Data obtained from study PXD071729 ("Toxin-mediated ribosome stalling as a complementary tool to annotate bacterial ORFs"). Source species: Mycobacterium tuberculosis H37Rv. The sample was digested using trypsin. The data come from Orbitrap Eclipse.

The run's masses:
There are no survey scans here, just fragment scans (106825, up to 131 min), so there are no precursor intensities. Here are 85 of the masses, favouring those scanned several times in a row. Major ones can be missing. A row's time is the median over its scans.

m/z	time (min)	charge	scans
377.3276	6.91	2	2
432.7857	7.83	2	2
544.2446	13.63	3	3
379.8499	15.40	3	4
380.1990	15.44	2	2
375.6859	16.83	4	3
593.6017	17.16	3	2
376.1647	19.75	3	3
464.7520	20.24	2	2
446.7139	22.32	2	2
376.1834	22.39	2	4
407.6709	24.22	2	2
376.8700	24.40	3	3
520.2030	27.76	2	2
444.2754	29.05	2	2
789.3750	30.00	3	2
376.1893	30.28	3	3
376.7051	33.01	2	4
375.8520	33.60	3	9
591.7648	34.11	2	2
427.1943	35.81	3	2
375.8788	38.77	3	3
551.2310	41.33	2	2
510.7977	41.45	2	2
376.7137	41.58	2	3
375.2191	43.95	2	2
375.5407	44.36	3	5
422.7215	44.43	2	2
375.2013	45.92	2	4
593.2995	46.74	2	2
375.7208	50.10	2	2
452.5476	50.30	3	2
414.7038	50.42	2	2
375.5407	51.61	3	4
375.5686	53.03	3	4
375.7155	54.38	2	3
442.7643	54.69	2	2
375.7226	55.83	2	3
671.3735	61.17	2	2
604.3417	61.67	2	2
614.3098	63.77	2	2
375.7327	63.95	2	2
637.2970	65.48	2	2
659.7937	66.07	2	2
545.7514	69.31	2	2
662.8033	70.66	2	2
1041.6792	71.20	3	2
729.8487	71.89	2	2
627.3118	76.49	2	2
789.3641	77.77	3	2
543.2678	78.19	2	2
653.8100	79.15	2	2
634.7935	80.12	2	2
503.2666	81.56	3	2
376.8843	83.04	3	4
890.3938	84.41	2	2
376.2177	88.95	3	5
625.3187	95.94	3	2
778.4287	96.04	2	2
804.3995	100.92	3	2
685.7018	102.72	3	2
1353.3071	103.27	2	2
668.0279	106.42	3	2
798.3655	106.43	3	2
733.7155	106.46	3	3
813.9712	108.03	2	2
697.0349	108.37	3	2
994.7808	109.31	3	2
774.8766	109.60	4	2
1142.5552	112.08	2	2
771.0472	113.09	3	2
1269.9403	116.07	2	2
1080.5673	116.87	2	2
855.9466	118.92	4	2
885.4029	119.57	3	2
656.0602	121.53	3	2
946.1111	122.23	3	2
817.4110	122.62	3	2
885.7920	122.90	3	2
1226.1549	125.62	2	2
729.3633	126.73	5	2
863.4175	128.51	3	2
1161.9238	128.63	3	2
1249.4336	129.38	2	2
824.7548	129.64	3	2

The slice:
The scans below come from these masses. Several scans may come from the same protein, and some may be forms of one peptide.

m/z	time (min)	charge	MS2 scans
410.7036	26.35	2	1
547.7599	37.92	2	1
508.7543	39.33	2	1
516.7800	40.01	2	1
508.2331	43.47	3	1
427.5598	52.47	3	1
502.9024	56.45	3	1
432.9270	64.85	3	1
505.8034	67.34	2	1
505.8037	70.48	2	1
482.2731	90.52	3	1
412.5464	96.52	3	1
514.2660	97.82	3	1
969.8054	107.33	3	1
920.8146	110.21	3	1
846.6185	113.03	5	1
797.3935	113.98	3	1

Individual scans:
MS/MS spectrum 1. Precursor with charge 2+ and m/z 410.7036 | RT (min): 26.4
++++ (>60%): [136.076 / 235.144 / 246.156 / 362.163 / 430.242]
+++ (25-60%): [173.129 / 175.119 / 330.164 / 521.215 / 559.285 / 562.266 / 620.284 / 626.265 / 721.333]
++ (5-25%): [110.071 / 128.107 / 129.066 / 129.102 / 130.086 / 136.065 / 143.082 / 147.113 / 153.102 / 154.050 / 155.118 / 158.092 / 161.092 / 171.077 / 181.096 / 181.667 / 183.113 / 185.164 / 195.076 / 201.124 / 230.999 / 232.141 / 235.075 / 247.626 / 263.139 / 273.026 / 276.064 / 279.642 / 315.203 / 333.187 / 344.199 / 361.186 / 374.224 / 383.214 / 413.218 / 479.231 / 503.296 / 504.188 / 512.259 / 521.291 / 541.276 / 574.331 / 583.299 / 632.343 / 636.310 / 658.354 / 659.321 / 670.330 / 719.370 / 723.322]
Assigned peaks:
- y2, 246.156
- y1, 175.119
- y5, 620.284
- a2, 173.129
- y4, 521.215
- y6, 721.333
- b2, 201.124
- y1-NH3, 158.092
- b2-H2O, 183.113
- y3, 361.186
- y4-NH3, 504.188
Matches:
- VTVC[+57.0215]DAR (very high, 99%)
From: XshC-Cox1 family protein (Rv0376c, O53711)

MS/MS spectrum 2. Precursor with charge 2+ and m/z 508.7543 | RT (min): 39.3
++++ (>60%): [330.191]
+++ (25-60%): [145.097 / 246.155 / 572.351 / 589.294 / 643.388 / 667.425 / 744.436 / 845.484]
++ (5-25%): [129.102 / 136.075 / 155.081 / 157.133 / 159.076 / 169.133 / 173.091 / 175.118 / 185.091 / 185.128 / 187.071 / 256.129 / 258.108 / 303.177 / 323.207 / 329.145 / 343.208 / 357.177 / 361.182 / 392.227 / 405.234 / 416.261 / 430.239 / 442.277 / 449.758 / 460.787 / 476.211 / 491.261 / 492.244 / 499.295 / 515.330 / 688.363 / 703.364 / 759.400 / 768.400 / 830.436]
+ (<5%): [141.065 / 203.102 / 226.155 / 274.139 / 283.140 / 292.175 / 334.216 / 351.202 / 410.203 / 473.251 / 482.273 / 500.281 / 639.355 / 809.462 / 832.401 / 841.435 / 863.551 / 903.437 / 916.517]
Assigned peaks:
- y5, 589.294
- y2, 246.155
- y6, 688.363
- b3, 258.108
- y7, 759.400
- y1, 175.118
- b2, 187.071
- y4, 476.211
- b4, 329.145
- internal-DAAV, 357.177
- y8, 830.436
- y3, 361.182
- a2, 159.076
- b5-H2O, 410.203
Matches:
- ADAAVIDDAR (very high, 99%)
From: XshC-Cox1 family protein (Rv0376c, O53711)
Likely co-fragmented peptide: TATTAGVLQR (2+, m/z 509.29): b2 173.091, b3 274.139, y2 303.177, y3 416.261, y4 515.330, y5 572.351, y6 643.388, y7 744.436, y8 845.484, y9 916.517

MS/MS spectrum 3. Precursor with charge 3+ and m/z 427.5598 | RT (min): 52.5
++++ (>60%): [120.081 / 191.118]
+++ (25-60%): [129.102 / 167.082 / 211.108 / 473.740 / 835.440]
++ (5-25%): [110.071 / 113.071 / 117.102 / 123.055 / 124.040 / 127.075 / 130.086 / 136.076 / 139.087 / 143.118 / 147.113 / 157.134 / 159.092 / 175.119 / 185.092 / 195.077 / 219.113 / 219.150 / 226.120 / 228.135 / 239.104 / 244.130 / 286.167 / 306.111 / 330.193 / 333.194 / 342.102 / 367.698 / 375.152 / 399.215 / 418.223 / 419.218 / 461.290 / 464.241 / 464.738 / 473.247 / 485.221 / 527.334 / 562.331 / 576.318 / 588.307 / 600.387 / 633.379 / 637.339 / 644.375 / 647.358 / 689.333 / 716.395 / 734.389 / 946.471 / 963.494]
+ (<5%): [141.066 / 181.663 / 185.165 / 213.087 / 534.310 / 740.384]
Assigned peaks:
- F immonium, 120.081
- a2, 191.118
- y1-H2O, 129.102
- y7, 835.440
- y8-NH3++, 473.740
- y6, 734.389
- y8-H2O++, 473.247
- b2, 219.113
- internal-VQ, 228.135
- y2, 333.194
- y3, 461.290
- y4, 576.318
- y5, 647.358
- y8-NH3, 946.471
- internal-DK, 244.130
- y1, 147.113
- y1-NH3, 130.086
- internal-TSAD, 375.152
- y7++, 418.223
- y6++, 367.698
- y8, 963.494
- W immonium, 159.092
Matches:
- AFVQTSADKWK (very high, 99%)
From: Serine/threonine-protein kinase PknH (pknH, P9WI70)

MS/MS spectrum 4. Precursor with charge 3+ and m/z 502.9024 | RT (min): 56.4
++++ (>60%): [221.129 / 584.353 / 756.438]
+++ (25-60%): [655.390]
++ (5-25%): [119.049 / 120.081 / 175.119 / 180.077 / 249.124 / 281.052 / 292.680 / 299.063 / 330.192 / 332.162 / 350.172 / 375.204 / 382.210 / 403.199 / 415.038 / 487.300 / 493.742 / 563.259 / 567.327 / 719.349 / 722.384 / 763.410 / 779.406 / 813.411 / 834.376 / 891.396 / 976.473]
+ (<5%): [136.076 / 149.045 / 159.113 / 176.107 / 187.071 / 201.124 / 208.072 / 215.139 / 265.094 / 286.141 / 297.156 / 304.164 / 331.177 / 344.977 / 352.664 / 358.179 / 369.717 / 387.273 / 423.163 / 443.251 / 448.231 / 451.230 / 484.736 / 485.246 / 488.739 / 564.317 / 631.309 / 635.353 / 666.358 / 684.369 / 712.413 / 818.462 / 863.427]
Assigned peaks:
- y8, 976.473
- y7, 813.411
- y6, 684.369
- y11++, 631.309
- y6-H2O, 666.358
- y8++, 488.739
- Y immonium, 136.076
Matches:
- GGMGEVYEAEHTVK (high, 90%)
From: Serine/threonine-protein kinase PknH (pknH, P9WI70)
Likely co-fragmented peptide: TFTAPAQIR (2+, m/z 502.78): y1 175.119, b2 249.124, b3 350.172, y4 487.300, y5 584.353, y6 655.390, y7 756.438

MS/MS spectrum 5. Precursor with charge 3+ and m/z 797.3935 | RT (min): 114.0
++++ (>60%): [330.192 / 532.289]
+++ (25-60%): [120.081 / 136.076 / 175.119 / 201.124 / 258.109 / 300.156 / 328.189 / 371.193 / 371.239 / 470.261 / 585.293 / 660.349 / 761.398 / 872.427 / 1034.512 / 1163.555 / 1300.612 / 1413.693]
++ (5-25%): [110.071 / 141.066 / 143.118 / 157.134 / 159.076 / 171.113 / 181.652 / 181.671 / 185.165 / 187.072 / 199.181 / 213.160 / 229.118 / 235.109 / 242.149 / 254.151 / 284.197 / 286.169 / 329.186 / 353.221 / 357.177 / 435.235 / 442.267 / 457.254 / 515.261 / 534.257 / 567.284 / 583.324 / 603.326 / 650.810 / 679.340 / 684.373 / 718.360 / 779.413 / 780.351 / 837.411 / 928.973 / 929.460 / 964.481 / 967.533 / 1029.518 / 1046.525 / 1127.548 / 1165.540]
Assigned peaks:
- y4, 532.289
- y11, 1300.612
- b3, 300.156
- y9, 1034.512
- Y immonium, 136.076
- y10, 1163.555
- y7, 761.398
- y15++, 872.427
- y1, 175.119
- y6, 660.349
- internal-DI-CO, 201.124
- y12, 1413.693
- y11++, 650.810
- y17++, 964.481
- internal-VL-CO, 185.165
- y4-NH3, 515.261
- a2, 159.076
- internal-VL, 213.160
- H immonium, 110.071
- b5, 534.257
- internal-DI, 229.118
- b2, 187.072
- internal-YA, 235.109
- y3, 435.235
- y5, 603.326
Matches:
- ADIYALAC[+57.0215]VLHEC[+57.0215]LTGAPPYR (very high, 99%)
From: Serine/threonine-protein kinase PknH (pknH, P9WI70)

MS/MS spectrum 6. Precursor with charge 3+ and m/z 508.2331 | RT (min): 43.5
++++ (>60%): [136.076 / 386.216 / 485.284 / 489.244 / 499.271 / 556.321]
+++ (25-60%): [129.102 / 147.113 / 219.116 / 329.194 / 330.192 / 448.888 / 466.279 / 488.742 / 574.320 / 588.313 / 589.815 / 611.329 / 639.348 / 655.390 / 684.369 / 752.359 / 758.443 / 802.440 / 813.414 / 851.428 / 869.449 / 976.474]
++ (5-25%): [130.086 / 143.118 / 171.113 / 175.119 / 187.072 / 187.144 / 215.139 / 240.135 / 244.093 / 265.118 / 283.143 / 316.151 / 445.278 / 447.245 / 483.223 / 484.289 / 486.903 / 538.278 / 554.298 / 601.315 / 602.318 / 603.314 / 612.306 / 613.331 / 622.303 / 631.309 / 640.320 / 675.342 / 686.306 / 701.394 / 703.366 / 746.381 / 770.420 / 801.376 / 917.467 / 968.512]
Relative to scan 4, this peptide measures about 15.99 Da heavier. Recurring here: that scan's y6, y7, y8, y8++ and y11++.
Assigned peaks:
- Y immonium, 136.076
- y6, 684.369
- y8, 976.474
- y7, 813.414
- y4-H2O, 466.279
- y1-H2O, 129.102
- y1, 147.113
- y8++, 488.742
- y9++, 538.278
- y11-H2O++, 622.303
- y4, 484.289
- y11++, 631.309
- y1-NH3, 130.086
- y5, 613.331
- p-CH4SO+++, 486.903
- b6-CH4SO, 483.223
Matches:
- GGM[+15.9949]GEVYEAEHTVK (very high, 99%)
From: Serine/threonine-protein kinase PknH (pknH, P9WI70)

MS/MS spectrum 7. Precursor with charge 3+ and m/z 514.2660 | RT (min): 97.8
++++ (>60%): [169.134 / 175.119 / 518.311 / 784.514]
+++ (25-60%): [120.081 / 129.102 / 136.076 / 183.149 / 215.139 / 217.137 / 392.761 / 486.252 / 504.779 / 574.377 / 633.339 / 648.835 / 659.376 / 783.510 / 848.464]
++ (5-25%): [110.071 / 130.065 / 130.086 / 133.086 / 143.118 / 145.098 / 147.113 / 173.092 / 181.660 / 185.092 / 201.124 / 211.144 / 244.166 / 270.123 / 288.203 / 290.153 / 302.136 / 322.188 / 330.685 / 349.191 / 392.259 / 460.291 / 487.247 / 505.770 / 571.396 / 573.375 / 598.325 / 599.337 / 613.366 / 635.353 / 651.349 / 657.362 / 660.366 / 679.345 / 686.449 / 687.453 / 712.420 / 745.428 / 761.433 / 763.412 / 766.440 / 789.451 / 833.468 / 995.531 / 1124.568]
Assigned peaks:
- y4, 518.311
- y1, 175.119
- F immonium, 120.081
- y5, 633.339
- a2, 217.137
- y7, 848.464
- y11++, 648.835
- y8, 995.531
- y6, 761.433
- internal-TAE, 302.136
- y2, 322.188
- y9, 1124.568
Matches:
- LMTAEFSKDPVFR (very high, 99%)
From: Serine/threonine-protein kinase PknH (pknH, P9WI70)

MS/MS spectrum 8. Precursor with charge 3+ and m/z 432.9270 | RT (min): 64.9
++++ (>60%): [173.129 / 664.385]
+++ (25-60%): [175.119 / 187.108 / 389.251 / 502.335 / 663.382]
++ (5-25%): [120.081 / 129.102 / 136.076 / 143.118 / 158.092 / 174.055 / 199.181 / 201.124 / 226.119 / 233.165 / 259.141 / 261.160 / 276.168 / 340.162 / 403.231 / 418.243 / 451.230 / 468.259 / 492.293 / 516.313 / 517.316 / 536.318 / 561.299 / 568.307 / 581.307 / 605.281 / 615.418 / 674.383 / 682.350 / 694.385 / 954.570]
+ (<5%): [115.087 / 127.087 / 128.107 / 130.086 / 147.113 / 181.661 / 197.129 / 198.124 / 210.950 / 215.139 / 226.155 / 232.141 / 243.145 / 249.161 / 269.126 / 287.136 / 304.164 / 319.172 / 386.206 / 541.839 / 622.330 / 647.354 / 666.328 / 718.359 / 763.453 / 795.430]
Assigned peaks:
- y4, 502.335
- y3, 389.251
- y1, 175.119
- a2, 187.108
- b6, 682.350
- y2, 276.168
- internal-PQN, 340.162
- y2-NH3, 259.141
- y1-NH3, 158.092
- b5, 568.307
- internal-KPQN, 468.259
- y5, 615.418
- y8, 954.570
- y9++, 541.839
- b7, 795.430
Matches:
- DVKPQNILITR (very high, 99%)
From: Serine/threonine-protein kinase PknH (pknH, P9WI70)

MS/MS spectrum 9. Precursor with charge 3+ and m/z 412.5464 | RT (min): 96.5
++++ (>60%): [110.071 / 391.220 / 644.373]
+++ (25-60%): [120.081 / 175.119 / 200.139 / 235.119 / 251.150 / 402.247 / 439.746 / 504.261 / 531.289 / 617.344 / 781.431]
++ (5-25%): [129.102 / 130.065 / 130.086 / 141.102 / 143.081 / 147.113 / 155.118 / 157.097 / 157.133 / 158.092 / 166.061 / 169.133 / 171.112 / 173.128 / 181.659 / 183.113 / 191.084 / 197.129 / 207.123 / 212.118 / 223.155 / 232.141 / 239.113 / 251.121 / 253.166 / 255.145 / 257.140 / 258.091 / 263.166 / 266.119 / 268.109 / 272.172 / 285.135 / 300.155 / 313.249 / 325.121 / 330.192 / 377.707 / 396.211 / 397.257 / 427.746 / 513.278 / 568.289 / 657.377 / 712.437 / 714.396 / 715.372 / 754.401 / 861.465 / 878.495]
Assigned peaks:
- H immonium, 110.071
- F immonium, 120.081
- y6, 714.396
- y7, 861.465
- a2, 129.102
- y5, 657.377
- y3, 397.257
- y1-NH3, 130.086
- y1, 147.113
- b2, 157.097
Matches:
- VGSMFGPYHLK (very high, 99%)
From: Serine/threonine-protein kinase PknH (pknH, P9WI70)

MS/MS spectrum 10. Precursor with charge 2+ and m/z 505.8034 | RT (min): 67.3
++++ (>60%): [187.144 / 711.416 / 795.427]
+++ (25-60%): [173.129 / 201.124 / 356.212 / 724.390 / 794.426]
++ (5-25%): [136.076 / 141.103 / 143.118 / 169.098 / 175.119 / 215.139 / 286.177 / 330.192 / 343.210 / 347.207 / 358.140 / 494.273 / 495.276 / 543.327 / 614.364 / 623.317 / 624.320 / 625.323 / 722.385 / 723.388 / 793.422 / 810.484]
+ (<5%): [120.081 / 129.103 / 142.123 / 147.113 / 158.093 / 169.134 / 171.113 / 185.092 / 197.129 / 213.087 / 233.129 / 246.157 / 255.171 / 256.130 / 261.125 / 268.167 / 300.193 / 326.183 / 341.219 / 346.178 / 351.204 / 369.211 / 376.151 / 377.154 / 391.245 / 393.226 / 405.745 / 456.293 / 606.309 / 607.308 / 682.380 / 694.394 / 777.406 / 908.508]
Assigned peaks:
- y7, 711.416
- y7++, 356.212
- a2, 173.129
- b2, 201.124
- y5, 543.327
- y6, 614.364
- y1, 175.119
- y3, 343.210
- y7-H2O++, 347.207
- y8, 810.484
- y3-NH3, 326.183
- b3, 300.193
- internal-PAS, 256.130
- y7-NH3, 694.394
- y4, 456.293
- y1-NH3, 158.093
- y2, 246.157
- y8++, 405.745
- internal-VPA, 268.167
- internal-PASL, 369.211
Matches:
- SLVPASLPAR (very high, 99%)
From: Putative glutamate--cysteine ligase 2 (ybdK, A0A0E8VSA5)
Likely co-fragmented peptide: TLAVETFAR (2+, m/z 504.28): b2 215.139, b3 286.177, y3 393.226, y4 494.273, y5 623.317, y6 722.385, y7 793.422

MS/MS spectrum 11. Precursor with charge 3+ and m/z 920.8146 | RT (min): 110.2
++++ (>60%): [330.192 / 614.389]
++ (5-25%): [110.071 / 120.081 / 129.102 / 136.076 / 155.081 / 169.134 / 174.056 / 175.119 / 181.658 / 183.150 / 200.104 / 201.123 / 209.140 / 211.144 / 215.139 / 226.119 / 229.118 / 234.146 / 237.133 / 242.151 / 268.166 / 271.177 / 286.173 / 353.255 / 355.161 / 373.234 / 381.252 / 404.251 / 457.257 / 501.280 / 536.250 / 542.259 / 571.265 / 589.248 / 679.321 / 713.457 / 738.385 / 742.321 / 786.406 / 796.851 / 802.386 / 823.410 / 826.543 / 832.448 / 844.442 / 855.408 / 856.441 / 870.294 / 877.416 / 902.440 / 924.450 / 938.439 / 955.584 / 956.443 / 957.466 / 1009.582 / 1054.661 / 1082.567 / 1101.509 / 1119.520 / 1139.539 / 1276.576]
Assigned peaks:
- y6, 614.389
- Y immonium, 136.076
- b7, 742.321
- internal-PLG, 268.166
- b8, 855.408
- H immonium, 110.071
- y1-H2O, 129.102
- F immonium, 120.081
- b10, 1119.520
- y7, 713.457
- y9, 955.584
- b9-H2O, 938.439
- y2, 234.146
- b9, 956.443
- y4, 404.251
- internal-PLGI, 381.252
- y8, 826.543
- y10, 1054.661
- a2, 209.140
- b2, 237.133
- y19++, 1009.582
- b15++, 796.851
- b10-H2O, 1101.509
Matches:
- HVGFEGDITYSTNNGLVEIVPLGISK selected as M+1 (very high, 98%)
From: Conserved protein (Rv3813c, O07810)

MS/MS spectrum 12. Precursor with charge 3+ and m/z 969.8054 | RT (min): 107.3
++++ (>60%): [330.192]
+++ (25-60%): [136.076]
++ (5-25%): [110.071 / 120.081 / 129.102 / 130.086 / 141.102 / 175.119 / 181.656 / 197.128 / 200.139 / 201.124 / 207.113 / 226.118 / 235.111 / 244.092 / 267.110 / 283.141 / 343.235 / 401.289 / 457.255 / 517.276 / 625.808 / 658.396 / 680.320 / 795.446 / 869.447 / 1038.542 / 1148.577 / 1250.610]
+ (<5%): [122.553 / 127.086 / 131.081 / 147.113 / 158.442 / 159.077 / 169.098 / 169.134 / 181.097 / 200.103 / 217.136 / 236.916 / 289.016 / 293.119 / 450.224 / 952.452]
Assigned peaks:
- Y immonium, 136.076
- a2, 207.113
- y1, 175.119
- H immonium, 110.071
- y11, 1250.610
- y7, 795.446
- y11++, 625.808
- y3, 401.289
- b2, 235.111
- y6, 658.396
- y9, 1038.542
- internal-AGD, 244.092
Matches:
- YASAGDLALAAHEALSDPDQDHAADILR selected as M+1 (high, 90%)
From: Serine/threonine-protein kinase PknH (pknH, P9WI70)

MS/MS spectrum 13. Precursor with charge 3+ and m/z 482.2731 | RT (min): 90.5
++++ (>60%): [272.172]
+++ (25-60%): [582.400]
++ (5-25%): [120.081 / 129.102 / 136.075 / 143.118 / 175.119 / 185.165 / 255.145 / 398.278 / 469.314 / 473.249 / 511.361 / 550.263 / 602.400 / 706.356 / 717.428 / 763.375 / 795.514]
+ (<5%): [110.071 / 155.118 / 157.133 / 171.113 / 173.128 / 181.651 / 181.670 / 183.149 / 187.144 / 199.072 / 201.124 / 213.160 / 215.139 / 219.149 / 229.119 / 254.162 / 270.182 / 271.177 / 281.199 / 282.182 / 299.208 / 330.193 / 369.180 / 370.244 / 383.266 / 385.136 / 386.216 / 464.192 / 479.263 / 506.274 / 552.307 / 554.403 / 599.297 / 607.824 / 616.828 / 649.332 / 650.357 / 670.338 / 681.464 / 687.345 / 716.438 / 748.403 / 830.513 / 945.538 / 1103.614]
Assigned peaks:
- y1, 175.119
- a2, 185.165
- y6, 717.428
- y5, 602.400
- y11-H2O++, 607.824
- y7, 830.513
- b2, 213.160
- y11++, 616.828
- y10++, 552.307
- y8, 945.538
- y10, 1103.614
Matches:
- LVEGTDLDSVLKR (very high, 99%)
From: Serine/threonine-protein kinase PknH (pknH, P9WI70)
Likely co-fragmented peptide: KAVVIAVGGVYDPR (3+, m/z 481.95): y2 272.172, b3 299.208, b4 398.278, b5 511.361, y4 550.263, b6 582.400, y5 649.332, b7 681.464, y6 706.356, y7 763.375, b9 795.514

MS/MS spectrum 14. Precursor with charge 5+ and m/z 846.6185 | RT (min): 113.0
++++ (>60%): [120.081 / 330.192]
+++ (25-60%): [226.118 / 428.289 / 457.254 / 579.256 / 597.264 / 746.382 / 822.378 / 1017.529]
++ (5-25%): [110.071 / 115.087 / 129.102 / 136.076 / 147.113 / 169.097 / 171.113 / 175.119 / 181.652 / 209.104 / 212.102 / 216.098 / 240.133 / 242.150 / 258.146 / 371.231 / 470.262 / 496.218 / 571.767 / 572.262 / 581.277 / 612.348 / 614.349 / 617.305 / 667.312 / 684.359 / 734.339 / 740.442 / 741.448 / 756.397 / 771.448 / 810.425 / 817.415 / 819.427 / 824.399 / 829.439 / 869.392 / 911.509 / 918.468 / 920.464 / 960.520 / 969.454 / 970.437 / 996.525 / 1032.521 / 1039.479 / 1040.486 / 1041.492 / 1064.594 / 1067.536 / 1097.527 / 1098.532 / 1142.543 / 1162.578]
Assigned peaks:
- F immonium, 120.081
- b6, 597.264
- b8, 822.378
- b6-H2O, 579.256
- y19++, 1017.529
- y4, 428.289
- b9, 969.454
- Y immonium, 136.076
- b20++, 1098.532
- y1-H2O, 129.102
- y10, 1064.594
- H immonium, 110.071
- b2, 209.104
- b5, 496.218
- y1, 147.113
- y18++, 960.520
- internal-APA, 240.133
Matches:
- AHDTATPQFVSSPGYEHAWLNPDNTEVSIDHLLSAPAIK (high, 90%)
From: Conserved protein (Rv3813c, O07810)

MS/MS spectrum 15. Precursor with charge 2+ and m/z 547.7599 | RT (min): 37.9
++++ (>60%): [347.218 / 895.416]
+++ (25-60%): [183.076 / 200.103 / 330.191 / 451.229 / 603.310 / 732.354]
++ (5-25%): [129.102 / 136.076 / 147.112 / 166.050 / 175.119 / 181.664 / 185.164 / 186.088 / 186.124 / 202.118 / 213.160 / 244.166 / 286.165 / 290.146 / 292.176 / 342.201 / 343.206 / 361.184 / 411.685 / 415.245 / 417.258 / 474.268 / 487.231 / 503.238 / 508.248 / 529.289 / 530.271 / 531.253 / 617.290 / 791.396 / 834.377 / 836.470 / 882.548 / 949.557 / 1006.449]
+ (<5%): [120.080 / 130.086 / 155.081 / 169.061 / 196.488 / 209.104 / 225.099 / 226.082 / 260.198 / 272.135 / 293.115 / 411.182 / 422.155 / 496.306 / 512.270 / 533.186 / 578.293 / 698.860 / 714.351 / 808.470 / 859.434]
Assigned peaks:
- y7, 895.416
- y6, 732.354
- b2, 200.103
- b2-NH3, 183.076
- y5, 603.310
- y4, 474.268
- y1, 175.119
- y2, 290.146
- y3, 361.184
- y8-NH3, 1006.449
- y8-H2O++, 503.238
- Y immonium, 136.076
- internal-YEE, 422.155
- y2-H2O, 272.135
- internal-YE, 293.115
Matches:
- AQYEEIAN[+0.9840]R (very high, 99%)
From: Keratin, type II cytoskeletal 5 (KRT5, P13647, Homo sapiens) (or a close relative), a common contaminant

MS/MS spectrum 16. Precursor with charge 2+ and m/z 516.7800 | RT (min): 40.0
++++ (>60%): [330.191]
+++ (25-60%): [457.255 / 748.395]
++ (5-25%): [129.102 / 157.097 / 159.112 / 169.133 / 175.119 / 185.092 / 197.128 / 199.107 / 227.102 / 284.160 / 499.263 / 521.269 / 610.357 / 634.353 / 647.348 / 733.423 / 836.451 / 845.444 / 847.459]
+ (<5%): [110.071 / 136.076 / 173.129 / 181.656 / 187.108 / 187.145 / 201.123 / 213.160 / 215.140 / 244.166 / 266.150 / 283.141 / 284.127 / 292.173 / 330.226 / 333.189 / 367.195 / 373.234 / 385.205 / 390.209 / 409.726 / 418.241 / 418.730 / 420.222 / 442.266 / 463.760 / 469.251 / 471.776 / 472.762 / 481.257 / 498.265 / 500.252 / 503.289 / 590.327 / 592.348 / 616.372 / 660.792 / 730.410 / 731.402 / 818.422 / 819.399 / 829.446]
Assigned peaks:
- y8, 748.395
- y7, 647.348
- y9, 847.459
- a2, 157.097
- b2, 185.092
- y1, 175.119
- b3, 284.160
- y10++, 472.762
- y6, 590.327
- y4, 390.209
- y5, 503.289
- b4, 385.205
- y3, 333.189
- b3-H2O, 266.150
- b4-H2O, 367.195
- y10-H2O++, 463.760
- y9-H2O, 829.446
Matches:
- SPVTGSLGSAR selected as M+1 (very high, 99%)
From: XshC-Cox1 family protein (Rv0376c, O53711)

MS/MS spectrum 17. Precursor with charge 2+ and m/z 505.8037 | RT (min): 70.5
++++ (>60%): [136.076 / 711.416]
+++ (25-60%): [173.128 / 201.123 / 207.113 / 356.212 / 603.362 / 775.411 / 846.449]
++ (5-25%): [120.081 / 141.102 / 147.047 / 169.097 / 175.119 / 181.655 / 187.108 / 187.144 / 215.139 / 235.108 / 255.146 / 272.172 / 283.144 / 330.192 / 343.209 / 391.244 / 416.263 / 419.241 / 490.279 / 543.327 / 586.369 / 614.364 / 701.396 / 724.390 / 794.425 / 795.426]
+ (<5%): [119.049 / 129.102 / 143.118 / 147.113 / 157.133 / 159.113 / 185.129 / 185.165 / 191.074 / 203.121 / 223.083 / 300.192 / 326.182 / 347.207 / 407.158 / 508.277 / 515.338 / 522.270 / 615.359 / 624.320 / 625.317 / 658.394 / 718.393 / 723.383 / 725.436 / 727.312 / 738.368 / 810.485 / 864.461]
Same precursor as scan 10, but 3 min later. The peaks in common include scan 10's b3, y1, y3, y5, y6, y7, y7++ and y8.
Assigned peaks:
- y7, 711.416
- y7++, 356.212
- b2, 201.123
- a2, 173.128
- y5, 543.327
- y6, 614.364
- y1, 175.119
- y3, 343.209
- y8, 810.485
- y7-H2O++, 347.207
- y3-NH3, 326.182
- b3, 300.192
Matches:
- SLVPASLPAR (high, 95%)
From: Putative glutamate--cysteine ligase 2 (ybdK, A0A0E8VSA5)

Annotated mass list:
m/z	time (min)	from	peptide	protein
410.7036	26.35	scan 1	VTVC[+57.0215]DAR	XshC-Cox1 family protein (O53711)
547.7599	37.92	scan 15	AQYEEIAN[+0.9840]R	KRT5 of Homo sapiens (or a close relative), a contaminant
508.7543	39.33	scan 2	ADAAVIDDAR	XshC-Cox1 family protein (O53711)
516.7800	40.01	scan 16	SPVTGSLGSAR selected as M+1	XshC-Cox1 family protein (O53711)
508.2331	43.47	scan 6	GGM[+15.9949]GEVYEAEHTVK	pknH
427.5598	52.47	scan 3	AFVQTSADKWK	pknH
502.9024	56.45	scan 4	GGMGEVYEAEHTVK	pknH
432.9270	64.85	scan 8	DVKPQNILITR	pknH
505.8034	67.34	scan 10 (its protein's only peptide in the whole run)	SLVPASLPAR	ybdK (rests on one peptide)
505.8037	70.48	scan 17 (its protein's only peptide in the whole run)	SLVPASLPAR	ybdK (rests on one peptide)
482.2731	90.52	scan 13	LVEGTDLDSVLKR	pknH
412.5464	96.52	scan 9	VGSMFGPYHLK	pknH
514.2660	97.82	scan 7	LMTAEFSKDPVFR	pknH
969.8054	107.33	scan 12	YASAGDLALAAHEALSDPDQDHAADILR selected as M+1	pknH
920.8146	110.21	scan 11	HVGFEGDITYSTNNGLVEIVPLGISK selected as M+1	Conserved protein (O07810)
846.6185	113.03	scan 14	AHDTATPQFVSSPGYEHAWLNPDNTEVSIDHLLSAPAIK	Conserved protein (O07810)
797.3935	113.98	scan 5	ADIYALAC[+57.0215]VLHEC[+57.0215]LTGAPPYR	pknH

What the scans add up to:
- Scans 1, 2 and 16: 3 peptides of XshC-Cox1 family protein (Rv0376c, O53711). These scans cover residues 141-161 and 221-227 of its 380 residues.
- Scans 3, 4, 5, 6, 7, 8, 9, 12 and 13: 8 peptides of Serine/threonine-protein kinase PknH (pknH, P9WI70). These scans cover residues 9-19, 25-38, 46-58, 95-107, 139-149, 196-216, 262-289 and 533-543 of its 626 residues.
- Scans 11 and 14: 2 peptides of Conserved protein (Rv3813c, O07810). These scans cover residues 118-156 and 176-201 of its 273 residues.